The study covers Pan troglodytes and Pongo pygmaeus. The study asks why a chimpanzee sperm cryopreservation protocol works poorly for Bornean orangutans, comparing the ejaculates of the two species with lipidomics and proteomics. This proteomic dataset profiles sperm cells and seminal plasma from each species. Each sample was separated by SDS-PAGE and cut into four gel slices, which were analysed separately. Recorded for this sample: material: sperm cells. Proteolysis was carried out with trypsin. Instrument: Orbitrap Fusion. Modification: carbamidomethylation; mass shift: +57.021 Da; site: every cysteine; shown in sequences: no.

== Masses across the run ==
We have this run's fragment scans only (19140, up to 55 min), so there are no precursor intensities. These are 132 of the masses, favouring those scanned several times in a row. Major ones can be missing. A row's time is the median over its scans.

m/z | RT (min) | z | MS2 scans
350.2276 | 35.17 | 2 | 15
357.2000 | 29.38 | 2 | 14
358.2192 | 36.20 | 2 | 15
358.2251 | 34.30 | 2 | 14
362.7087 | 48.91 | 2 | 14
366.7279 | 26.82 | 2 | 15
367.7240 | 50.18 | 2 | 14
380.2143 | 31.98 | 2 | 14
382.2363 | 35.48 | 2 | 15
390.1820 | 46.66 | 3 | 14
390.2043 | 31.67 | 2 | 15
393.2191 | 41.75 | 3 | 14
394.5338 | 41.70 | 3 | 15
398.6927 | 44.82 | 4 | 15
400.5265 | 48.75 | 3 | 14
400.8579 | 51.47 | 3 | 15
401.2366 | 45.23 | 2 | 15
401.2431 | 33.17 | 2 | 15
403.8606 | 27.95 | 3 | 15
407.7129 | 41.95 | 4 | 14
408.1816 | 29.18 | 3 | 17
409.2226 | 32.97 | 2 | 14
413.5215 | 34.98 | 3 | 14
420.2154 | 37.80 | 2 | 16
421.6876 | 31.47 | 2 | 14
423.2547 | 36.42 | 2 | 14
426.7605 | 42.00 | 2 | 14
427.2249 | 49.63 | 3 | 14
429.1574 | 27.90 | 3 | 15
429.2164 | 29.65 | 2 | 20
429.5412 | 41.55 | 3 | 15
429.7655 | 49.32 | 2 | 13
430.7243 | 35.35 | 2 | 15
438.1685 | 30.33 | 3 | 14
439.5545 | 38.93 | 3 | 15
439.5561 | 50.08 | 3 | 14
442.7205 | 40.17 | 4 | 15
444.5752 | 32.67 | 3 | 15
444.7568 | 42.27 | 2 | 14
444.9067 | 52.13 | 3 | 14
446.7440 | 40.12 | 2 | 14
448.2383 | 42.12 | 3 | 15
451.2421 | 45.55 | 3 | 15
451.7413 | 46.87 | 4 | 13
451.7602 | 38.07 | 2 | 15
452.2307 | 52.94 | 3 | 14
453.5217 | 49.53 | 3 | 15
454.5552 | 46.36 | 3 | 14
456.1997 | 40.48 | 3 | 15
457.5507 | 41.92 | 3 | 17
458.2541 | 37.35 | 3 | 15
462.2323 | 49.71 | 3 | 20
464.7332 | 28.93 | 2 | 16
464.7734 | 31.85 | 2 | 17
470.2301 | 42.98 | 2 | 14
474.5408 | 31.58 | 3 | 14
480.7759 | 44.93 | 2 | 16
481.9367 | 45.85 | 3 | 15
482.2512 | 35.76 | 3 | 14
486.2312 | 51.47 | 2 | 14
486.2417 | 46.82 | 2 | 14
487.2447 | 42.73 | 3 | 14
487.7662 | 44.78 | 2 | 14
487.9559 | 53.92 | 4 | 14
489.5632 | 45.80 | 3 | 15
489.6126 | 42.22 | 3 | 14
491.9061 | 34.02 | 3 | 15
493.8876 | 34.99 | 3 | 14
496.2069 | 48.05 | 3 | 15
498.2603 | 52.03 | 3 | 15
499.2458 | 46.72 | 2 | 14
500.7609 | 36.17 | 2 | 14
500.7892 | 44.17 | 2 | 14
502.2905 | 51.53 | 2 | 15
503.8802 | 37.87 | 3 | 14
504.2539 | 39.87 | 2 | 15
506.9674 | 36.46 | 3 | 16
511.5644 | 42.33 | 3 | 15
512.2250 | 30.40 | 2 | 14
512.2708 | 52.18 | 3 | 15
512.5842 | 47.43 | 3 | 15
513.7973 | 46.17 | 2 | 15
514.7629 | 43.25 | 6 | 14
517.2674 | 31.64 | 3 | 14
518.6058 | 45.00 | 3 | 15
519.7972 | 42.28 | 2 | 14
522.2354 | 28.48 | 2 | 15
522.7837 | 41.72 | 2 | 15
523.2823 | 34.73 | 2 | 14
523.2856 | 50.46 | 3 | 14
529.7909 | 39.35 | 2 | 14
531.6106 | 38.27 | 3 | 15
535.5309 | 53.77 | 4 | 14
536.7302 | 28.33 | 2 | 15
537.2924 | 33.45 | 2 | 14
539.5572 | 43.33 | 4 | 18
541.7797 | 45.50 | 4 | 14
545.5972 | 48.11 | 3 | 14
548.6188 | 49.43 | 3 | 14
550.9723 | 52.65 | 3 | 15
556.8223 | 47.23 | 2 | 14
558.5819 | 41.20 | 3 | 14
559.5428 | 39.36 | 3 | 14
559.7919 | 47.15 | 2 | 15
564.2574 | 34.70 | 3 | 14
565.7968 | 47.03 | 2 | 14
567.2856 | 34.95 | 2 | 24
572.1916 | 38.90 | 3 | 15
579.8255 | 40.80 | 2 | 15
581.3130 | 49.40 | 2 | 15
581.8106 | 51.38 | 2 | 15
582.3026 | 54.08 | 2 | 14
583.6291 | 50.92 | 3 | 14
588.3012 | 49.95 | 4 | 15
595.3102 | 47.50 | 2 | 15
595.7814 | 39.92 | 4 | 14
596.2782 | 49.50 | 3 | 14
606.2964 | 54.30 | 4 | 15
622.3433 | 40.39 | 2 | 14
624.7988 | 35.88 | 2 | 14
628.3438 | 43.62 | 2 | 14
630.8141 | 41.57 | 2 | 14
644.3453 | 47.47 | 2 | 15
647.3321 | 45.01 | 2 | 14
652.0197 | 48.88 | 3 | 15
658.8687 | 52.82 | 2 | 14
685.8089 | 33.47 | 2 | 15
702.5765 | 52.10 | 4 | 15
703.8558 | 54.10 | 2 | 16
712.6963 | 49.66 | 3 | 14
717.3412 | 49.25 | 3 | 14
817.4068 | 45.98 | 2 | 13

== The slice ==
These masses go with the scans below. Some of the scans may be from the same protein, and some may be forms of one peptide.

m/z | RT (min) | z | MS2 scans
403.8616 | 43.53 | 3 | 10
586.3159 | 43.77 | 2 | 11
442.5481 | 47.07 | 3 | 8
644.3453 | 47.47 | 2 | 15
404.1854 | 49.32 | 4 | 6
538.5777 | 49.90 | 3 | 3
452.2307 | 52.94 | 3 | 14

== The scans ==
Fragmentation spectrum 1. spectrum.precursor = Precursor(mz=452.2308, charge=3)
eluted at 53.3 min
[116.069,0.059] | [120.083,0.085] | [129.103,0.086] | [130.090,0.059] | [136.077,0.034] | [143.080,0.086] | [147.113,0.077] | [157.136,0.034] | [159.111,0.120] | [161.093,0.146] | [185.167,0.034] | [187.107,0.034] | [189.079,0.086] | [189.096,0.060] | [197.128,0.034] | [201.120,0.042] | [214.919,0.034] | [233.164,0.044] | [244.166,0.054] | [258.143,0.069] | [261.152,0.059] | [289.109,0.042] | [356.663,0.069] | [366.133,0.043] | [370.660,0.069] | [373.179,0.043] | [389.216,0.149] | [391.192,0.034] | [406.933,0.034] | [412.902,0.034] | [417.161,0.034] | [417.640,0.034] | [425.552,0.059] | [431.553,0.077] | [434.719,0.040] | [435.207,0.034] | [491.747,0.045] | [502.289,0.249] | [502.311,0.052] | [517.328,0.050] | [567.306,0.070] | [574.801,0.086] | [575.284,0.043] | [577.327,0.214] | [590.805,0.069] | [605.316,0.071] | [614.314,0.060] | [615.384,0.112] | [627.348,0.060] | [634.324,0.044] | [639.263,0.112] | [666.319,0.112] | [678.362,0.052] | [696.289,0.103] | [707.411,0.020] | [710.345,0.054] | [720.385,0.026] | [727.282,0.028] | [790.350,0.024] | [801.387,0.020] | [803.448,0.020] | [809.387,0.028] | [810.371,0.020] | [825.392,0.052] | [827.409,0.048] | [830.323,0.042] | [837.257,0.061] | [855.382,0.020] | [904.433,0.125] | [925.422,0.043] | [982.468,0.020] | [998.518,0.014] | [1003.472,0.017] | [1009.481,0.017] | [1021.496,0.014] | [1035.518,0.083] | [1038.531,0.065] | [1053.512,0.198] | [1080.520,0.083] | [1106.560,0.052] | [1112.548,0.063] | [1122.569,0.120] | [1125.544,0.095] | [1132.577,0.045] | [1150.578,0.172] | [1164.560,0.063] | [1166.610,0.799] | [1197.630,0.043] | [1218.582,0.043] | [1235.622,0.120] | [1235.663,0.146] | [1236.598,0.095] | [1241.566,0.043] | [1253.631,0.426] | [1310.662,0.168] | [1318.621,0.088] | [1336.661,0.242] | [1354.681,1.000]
Assignments: y1-H2O (129.103), y1 (147.113), a2 (161.093), y2-NH3 (258.143), y3 (389.216), y7^2 (435.207), y8^2 (491.747), y4 (502.289), y10-H2O^2 (574.801), y10-NH3^2 (575.284), y5 (615.384), b6 (639.263), y9-H2O (1035.518), y9 (1053.512), b10 (1080.520), y10 (1166.610), y11-H2O (1235.622), y11-NH3 (1236.598), y11 (1253.631), parent (1354.681)
Assignment: TSIAIDTIINQK, carrying a calcium ion in place of two protons (+37.947 Da) at an undetermined site, probability 0.90

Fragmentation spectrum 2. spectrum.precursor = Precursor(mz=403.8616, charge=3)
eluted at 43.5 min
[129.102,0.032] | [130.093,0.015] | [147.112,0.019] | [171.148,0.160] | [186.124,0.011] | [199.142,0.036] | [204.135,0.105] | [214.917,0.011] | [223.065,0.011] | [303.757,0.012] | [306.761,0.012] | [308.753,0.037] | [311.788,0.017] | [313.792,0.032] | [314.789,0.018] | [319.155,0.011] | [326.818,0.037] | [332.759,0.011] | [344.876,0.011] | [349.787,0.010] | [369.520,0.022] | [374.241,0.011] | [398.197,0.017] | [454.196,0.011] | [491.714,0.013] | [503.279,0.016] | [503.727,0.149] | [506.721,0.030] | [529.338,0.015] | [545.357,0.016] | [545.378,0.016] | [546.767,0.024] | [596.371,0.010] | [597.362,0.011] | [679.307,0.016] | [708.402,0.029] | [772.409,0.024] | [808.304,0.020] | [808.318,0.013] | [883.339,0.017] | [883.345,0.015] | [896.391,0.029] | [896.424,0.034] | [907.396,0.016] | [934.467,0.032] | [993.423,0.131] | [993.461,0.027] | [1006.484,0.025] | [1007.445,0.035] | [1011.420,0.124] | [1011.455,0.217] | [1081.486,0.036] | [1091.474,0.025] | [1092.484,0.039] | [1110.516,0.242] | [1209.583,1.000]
Assignments: y1-H2O (129.102), y1 (147.112), a2 (171.148), y2-H2O (186.124), b2 (199.142), y2 (204.135), y3 (319.155), parent-NH3^3 (398.197), y5 (503.279), y11-H2O^2 (546.767), y10-H2O (993.423), y10 (1011.455), y11-H2O (1092.484), y11 (1110.516), parent (1209.583)
Assignment: VVDALGNAIDGK with a potassium ion in place of a proton (+37.956 Da); the site is not settled, probability 0.90

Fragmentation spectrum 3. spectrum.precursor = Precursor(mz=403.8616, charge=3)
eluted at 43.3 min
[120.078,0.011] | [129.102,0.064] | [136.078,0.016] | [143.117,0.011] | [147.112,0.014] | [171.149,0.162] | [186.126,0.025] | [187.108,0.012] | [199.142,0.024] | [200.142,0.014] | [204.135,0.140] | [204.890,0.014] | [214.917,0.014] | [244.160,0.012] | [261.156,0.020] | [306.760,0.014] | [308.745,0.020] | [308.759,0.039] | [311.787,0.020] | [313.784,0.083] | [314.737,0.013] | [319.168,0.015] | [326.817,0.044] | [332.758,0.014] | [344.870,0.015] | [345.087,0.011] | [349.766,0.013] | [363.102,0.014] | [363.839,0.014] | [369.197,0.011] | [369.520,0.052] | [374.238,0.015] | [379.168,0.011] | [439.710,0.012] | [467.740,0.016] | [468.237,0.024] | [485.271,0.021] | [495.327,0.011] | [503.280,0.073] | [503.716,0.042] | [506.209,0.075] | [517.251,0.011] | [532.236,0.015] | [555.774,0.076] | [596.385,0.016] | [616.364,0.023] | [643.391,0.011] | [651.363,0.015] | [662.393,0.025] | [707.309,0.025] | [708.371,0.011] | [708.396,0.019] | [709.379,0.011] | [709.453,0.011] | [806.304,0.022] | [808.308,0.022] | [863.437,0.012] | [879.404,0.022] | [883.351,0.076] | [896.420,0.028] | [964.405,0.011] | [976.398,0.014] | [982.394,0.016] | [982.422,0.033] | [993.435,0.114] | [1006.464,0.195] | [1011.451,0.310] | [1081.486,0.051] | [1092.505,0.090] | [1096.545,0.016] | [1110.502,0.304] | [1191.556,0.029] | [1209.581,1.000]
Assignments: y1-H2O (129.102), y1 (147.112), a2 (171.149), y2-NH3 (187.108), b2 (199.142), y2 (204.135), y5-H2O (485.271), y5 (503.280), b7 (707.309), y10-H2O (993.435), b10 (1006.464), y10 (1011.451), y11-H2O (1092.505), y11 (1110.502), parent (1209.581)
Assignment: VVDALGNAIDGK and a calcium ion in place of two protons (+37.947 Da), position not fixed by the fragments, probability 0.25 / another sequence or form, probability 0.75

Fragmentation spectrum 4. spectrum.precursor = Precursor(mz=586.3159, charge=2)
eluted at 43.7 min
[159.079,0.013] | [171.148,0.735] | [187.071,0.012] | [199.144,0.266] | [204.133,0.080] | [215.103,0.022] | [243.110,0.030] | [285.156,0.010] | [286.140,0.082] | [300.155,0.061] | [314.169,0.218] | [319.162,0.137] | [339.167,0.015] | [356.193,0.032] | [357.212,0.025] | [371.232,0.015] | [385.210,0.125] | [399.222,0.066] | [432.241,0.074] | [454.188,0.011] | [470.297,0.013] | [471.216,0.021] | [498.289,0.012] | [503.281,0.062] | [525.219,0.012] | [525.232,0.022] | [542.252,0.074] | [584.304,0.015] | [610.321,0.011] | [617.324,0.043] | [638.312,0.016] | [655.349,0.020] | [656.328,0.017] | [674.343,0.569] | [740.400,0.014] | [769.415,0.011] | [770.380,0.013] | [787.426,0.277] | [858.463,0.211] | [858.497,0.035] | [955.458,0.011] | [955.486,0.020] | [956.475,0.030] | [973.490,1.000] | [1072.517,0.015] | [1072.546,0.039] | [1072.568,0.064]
Compared with scan 2, this peptide measures about 37.95 Da lighter. Shared peaks include that scan's b2, y2, y3 and y5. Moved by the same mass: scan 2's y10 to 973.490, y11 to 1072.568.
Assignments: a2 (171.148), internal-DA (187.071), b2 (199.144), y2 (204.133), internal-VD (215.103), internal-GNA (243.110), internal-LGN (285.156), internal-VDA (286.140), y6-H2O^2 (300.155), b3 (314.169), y3 (319.162), internal-ALGN (356.193), a4 (357.212), b4 (385.210), internal-VDAL (399.222), y4 (432.241), a5 (470.297), b5 (498.289), y5 (503.281), y6 (617.324), y7-H2O (656.328), y7 (674.343), b8 (740.400), y8-H2O (769.415), y8 (787.426), y9 (858.463), y10-H2O (955.486), y10-NH3 (956.475), y10 (973.490), y11 (1072.568)
Assignment: VVDALGNAIDGK, probability 0.99

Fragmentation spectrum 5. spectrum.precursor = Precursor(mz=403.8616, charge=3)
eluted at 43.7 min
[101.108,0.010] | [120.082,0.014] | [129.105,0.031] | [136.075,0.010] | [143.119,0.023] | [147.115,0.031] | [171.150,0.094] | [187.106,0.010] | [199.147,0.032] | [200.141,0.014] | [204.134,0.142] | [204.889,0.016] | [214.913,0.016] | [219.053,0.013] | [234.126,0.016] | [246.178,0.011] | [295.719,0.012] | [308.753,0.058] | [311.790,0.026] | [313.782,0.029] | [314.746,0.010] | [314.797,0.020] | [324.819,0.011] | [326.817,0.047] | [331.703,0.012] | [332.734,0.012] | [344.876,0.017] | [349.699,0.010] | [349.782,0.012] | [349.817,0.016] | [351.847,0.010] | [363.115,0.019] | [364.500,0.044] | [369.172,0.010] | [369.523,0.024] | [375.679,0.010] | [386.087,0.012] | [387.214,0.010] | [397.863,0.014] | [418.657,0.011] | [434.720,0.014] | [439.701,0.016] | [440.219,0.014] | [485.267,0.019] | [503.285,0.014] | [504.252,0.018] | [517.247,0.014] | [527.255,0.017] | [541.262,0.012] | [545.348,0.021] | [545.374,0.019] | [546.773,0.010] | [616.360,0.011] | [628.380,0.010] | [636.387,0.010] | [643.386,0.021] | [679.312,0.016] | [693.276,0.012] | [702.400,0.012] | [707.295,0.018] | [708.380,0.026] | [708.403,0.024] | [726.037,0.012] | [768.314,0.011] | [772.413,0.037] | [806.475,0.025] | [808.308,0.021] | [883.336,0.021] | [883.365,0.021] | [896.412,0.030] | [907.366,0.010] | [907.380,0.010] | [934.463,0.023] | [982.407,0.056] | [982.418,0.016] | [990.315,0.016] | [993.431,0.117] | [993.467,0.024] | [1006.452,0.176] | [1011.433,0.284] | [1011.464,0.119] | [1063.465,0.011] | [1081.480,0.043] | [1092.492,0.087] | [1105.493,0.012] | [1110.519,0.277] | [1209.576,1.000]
Assignments: no assignments
Assignment: no peptide assigned

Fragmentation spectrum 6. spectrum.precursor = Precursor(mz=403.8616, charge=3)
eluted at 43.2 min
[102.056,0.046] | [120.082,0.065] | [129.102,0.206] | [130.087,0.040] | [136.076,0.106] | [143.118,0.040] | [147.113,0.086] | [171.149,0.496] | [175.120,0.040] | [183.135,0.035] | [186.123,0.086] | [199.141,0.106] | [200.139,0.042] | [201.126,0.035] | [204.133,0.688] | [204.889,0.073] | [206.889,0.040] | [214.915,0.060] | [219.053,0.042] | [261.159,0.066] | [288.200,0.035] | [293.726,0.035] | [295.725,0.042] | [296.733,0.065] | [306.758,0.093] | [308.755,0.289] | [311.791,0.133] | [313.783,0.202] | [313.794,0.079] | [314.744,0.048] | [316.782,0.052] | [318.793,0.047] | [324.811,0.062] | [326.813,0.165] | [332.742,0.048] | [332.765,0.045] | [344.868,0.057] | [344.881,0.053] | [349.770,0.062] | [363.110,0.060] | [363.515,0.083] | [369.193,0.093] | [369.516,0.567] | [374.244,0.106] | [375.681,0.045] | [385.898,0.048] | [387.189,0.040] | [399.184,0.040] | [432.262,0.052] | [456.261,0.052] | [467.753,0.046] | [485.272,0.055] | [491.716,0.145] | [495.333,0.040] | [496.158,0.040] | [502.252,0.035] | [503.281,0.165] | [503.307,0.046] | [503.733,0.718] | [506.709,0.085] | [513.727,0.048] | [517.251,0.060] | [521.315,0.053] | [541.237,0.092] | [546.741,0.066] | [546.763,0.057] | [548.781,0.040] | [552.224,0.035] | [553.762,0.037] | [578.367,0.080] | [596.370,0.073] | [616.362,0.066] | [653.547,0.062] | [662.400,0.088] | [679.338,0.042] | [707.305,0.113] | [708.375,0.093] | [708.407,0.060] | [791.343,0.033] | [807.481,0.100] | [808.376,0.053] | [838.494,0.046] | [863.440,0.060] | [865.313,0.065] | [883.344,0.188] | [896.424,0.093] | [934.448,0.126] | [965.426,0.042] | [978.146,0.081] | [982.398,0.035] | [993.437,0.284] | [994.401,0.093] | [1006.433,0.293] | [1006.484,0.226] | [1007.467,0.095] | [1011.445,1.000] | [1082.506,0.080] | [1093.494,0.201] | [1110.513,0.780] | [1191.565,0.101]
Relative to scan 4, the neutral mass is about 37.95 Da heavier. Recurring here: scan 4's b2 and y2. Moved by the same mass: that scan's y5 to 541.237, y9 to 896.424, y10 to 1011.445, y11 to 1110.513.
Assignments: y1-H2O (129.102), y1-NH3 (130.087), y1 (147.113), a2 (171.149), y2-H2O (186.123), b2 (199.141), y2 (204.133), y5 (541.237), y11-H2O^2 (546.763), y9 (896.424), y10-H2O (993.437), y10-NH3 (994.401), b10 (1006.433), y10 (1011.445), y11-NH3 (1093.494), y11 (1110.513)
Assignment: VVDALGNAIDGK with a calcium ion in place of two protons (+37.947 Da); the site is not settled, probability 0.90

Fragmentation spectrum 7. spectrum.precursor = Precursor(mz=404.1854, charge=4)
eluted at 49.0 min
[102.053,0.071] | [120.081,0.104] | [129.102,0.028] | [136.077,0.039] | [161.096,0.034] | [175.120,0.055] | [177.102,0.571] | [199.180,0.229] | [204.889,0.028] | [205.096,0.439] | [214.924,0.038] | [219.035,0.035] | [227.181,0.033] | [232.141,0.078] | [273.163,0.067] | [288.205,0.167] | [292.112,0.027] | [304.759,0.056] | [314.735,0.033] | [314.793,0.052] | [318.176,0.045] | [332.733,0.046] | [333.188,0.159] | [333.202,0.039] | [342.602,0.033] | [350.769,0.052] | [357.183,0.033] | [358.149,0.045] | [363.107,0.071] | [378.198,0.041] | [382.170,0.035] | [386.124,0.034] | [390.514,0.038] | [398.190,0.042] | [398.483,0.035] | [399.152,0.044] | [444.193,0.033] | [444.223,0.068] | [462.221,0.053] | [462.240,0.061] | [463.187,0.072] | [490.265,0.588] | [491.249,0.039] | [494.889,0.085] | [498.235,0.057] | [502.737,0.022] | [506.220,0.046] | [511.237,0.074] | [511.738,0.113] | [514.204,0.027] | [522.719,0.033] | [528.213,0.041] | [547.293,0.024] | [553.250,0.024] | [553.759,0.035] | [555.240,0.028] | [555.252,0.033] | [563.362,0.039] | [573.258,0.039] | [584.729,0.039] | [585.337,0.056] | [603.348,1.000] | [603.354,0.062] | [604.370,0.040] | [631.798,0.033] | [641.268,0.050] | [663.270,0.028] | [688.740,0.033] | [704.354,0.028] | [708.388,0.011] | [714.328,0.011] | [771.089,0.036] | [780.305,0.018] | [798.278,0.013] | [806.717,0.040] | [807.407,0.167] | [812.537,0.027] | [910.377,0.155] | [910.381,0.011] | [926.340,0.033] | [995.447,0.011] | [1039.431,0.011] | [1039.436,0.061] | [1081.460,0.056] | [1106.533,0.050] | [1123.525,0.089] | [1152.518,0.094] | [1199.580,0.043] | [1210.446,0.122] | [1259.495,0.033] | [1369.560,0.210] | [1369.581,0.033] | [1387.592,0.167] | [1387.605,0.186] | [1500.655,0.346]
Assignments: y1 (175.120), a2 (199.180), y2 (232.141), y3 (333.188), y4-H2O (444.223), y10^2 (553.759), y5-H2O (573.258), y6 (704.354), b9 (910.381), y10 (1106.533), b11 (1152.518), y11 (1259.495), y13-H2O (1369.560), y13 (1387.592), y14 (1500.655)
Assignment: ILGADTSVDLEETGR + a calcium ion in place of two protons (+37.947 Da) (site open), probability 0.90

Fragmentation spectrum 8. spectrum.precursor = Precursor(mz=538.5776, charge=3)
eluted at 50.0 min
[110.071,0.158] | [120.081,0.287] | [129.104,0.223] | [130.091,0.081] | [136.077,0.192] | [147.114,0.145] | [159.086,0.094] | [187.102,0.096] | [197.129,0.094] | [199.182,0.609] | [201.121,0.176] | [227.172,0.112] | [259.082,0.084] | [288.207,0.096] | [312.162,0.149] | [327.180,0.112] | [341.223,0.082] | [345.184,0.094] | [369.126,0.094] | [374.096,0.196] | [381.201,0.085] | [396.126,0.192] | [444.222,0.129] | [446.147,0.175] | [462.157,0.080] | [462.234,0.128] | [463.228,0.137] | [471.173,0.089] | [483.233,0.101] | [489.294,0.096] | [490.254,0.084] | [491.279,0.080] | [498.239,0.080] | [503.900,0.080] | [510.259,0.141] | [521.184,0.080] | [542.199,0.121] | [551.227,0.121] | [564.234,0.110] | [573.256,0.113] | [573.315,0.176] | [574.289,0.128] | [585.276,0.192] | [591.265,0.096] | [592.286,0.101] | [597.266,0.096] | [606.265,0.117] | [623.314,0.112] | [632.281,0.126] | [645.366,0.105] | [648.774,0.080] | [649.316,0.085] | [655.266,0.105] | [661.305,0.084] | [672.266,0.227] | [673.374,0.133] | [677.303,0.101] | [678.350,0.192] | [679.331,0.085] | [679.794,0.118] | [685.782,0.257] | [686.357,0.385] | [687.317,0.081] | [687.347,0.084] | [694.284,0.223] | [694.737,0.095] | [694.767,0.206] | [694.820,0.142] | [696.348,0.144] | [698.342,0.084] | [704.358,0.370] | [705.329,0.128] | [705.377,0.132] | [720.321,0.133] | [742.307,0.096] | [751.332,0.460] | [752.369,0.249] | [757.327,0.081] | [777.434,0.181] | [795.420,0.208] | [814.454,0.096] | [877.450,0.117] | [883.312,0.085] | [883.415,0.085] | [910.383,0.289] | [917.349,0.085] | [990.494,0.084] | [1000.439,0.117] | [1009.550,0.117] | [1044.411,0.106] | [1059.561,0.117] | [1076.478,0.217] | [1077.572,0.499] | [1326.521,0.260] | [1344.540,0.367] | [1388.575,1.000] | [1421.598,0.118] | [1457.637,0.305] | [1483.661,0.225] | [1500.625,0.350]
Assignments: a2 (199.182), b2 (227.172), y4-H2O (444.222), y4 (462.234), y5-H2O (573.256), y5 (591.265), y13-NH3^2 (685.782), y6-H2O (686.357), y6-NH3 (687.317), y13^2 (694.284), y6 (704.358), y14-NH3^2 (742.307), b9 (910.383), b14-H2O (1421.598), y14 (1500.625)
Assignment: ILGADTSVDLEETGR and a calcium ion in place of two protons (+37.947 Da), position not fixed by the fragments, probability 0.40 / another sequence or form, probability 0.60

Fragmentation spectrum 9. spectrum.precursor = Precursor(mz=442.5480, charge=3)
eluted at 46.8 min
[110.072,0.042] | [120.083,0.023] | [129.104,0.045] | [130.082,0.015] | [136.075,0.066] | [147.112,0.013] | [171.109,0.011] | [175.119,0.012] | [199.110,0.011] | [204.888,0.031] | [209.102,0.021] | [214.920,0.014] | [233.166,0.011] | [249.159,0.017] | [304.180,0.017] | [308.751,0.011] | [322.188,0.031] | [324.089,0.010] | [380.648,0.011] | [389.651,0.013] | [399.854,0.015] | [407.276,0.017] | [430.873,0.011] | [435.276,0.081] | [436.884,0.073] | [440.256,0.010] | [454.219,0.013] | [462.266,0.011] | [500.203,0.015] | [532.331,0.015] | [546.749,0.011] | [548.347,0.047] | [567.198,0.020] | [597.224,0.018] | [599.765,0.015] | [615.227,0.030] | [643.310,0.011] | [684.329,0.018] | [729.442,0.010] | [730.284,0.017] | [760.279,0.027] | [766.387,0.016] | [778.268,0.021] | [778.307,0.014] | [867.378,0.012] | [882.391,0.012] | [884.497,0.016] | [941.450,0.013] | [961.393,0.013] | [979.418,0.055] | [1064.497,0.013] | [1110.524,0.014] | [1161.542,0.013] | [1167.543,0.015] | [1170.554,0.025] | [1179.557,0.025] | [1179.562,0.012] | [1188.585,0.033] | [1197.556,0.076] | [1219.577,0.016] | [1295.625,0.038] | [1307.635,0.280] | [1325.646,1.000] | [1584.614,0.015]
Assignments: H immonium (110.072), Y immonium (136.075), y1 (147.112), b2 (209.102), b3-H2O (304.180), b3 (322.188), y6-H2O^2 (380.648), y6^2 (389.651), a4 (407.276), b4 (435.276), parent-NH3^3 (436.884), y4 (500.203), b9^2 (546.749), b5 (548.347), y5-H2O (597.224), y5 (615.227), y6-H2O (760.279), y6 (778.307), b8-H2O (961.393), b8 (979.418), b10-H2O (1161.542), y10-H2O (1170.554), b10 (1179.557), y10 (1188.585), parent (1325.646)
Assignment: HALIIYDDLSK and a calcium ion in place of two protons (+37.947 Da), position not fixed by the fragments, probability 0.90

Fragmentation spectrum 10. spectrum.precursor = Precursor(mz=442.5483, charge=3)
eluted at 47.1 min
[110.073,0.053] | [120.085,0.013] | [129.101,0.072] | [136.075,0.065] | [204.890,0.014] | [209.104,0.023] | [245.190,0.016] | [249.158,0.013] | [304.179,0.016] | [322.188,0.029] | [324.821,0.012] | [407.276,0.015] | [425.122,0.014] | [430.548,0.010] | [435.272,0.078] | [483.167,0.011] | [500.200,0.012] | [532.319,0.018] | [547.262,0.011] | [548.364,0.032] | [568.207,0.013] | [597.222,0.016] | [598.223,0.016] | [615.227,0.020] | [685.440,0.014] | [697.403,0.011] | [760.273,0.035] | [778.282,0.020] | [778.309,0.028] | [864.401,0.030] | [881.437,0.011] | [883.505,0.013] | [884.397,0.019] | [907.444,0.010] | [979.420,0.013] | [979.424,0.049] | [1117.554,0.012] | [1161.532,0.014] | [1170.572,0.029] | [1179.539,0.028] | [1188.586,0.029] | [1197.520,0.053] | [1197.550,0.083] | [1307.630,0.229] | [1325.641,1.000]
Same precursor as scan 9 and at about the same time. A modification may sit on another residue here, which would move the fragments between the two sites. The peaks in common include scan 9's b2, b3, b4, b8, b10, y5 and y10.
Assignments: H immonium (110.073), y1-H2O (129.101), Y immonium (136.075), b2 (209.104), b3-H2O (304.179), b3 (322.188), a4 (407.276), b4 (435.272), b5 (548.364), y5-H2O (597.222), y5 (615.227), b7 (864.401), b8 (979.420), y9 (1117.554), b10-H2O (1161.532), y10-H2O (1170.572), b10 (1179.539), y10 (1188.586), parent (1325.641)
Assignment: HALIIYDDLSK with a calcium ion in place of two protons (+37.947 Da); the site is not settled, probability 0.90

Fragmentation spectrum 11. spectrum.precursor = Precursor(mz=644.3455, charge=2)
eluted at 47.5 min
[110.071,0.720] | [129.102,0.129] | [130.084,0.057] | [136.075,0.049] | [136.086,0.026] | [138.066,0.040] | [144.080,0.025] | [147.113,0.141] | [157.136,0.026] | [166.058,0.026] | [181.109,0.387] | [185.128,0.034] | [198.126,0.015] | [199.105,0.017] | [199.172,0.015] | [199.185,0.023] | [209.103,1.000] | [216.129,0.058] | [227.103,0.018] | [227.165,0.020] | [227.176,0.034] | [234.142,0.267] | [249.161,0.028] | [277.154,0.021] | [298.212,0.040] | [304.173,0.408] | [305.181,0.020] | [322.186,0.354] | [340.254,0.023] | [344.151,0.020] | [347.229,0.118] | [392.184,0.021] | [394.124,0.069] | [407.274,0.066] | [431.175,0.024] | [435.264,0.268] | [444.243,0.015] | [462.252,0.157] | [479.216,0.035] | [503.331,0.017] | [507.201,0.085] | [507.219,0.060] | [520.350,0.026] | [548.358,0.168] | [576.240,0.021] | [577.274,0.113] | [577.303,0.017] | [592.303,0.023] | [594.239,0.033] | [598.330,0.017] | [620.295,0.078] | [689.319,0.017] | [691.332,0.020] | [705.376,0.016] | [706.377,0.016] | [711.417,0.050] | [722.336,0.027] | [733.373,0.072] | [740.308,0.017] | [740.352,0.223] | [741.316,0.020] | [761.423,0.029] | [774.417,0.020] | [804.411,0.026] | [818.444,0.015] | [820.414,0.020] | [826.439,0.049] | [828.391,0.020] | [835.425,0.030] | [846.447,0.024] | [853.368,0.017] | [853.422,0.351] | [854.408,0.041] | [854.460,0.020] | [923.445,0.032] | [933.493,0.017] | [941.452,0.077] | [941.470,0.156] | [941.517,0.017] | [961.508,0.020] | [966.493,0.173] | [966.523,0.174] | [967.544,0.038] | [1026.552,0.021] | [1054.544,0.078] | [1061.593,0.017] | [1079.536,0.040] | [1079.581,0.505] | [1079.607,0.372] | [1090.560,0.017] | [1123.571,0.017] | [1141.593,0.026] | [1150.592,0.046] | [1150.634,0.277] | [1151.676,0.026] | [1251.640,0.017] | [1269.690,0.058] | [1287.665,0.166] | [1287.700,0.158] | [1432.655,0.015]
Relative to scan 9, the neutral mass is about 37.95 Da lighter. The peaks in common include that scan's b2, b3, b5 and y1. Shifted by that mass: that scan's b8 to 941.470, b10 to 1141.593, y4 to 462.252, y5 to 577.274, y6 to 740.352.
Assignments: H immonium (110.071), y1-H2O (129.102), y1-NH3 (130.084), Y immonium (136.075), y1 (147.113), a2 (181.109), internal-AL (185.128), b2 (209.103), internal-LI (227.176), y2 (234.142), internal-IY-CO (249.161), internal-IY (277.154), internal-ALI (298.212), b3-H2O (304.173), b3 (322.186), y3 (347.229), internal-IYD (392.184), internal-YDD (394.124), a4 (407.274), internal-DDLS (431.175), b4 (435.264), y4-H2O (444.243), y4 (462.252), b5 (548.358), y5 (577.274), b6 (711.417), y6-H2O (722.336), y6 (740.352), b7 (826.439), y7-H2O (835.425), y7 (853.422), b8-H2O (923.445), b8 (941.470), y8 (966.523), b9 (1054.544), y9-H2O (1061.593), y9 (1079.607), b10-H2O (1123.571), b10 (1141.593), y10 (1150.634), parent (1287.700)
Assignment: HALIIYDDLSK, probability 0.99

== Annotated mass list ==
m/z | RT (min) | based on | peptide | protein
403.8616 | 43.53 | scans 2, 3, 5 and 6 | VVDALGNAIDGK, carrying a potassium ion in place of a proton (+37.956 Da) at an undetermined site | ATP5F1A
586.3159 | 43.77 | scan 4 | VVDALGNAIDGK | ATP5F1A
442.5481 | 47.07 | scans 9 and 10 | HALIIYDDLSK with a calcium ion in place of two protons (+37.947 Da); the site is not settled | ATP5F1A
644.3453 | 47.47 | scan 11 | HALIIYDDLSK | ATP5F1A
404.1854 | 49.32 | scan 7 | ILGADTSVDLEETGR, carrying a calcium ion in place of two protons (+37.947 Da) at an undetermined site | ATP5F1A
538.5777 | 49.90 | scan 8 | ILGADTSVDLEETGR + a calcium ion in place of two protons (+37.947 Da) (site open) (only a guess) | ATP5F1A, if the peptide is right
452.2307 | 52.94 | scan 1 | TSIAIDTIINQK and a calcium ion in place of two protons (+37.947 Da), position not fixed by the fragments | ATP5F1A

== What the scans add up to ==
- Scans 1, 2, 4, 6, 7, 9, 10 and 11: 4 peptides of ATP synthase F(1) complex subunit alpha, mitochondrial (ATP5F1A, A5A6H5). These scans cover residues 59-73, 150-161, 219-230 and 306-316 of its 553 residues. Scans 3 and 8 may belong here too.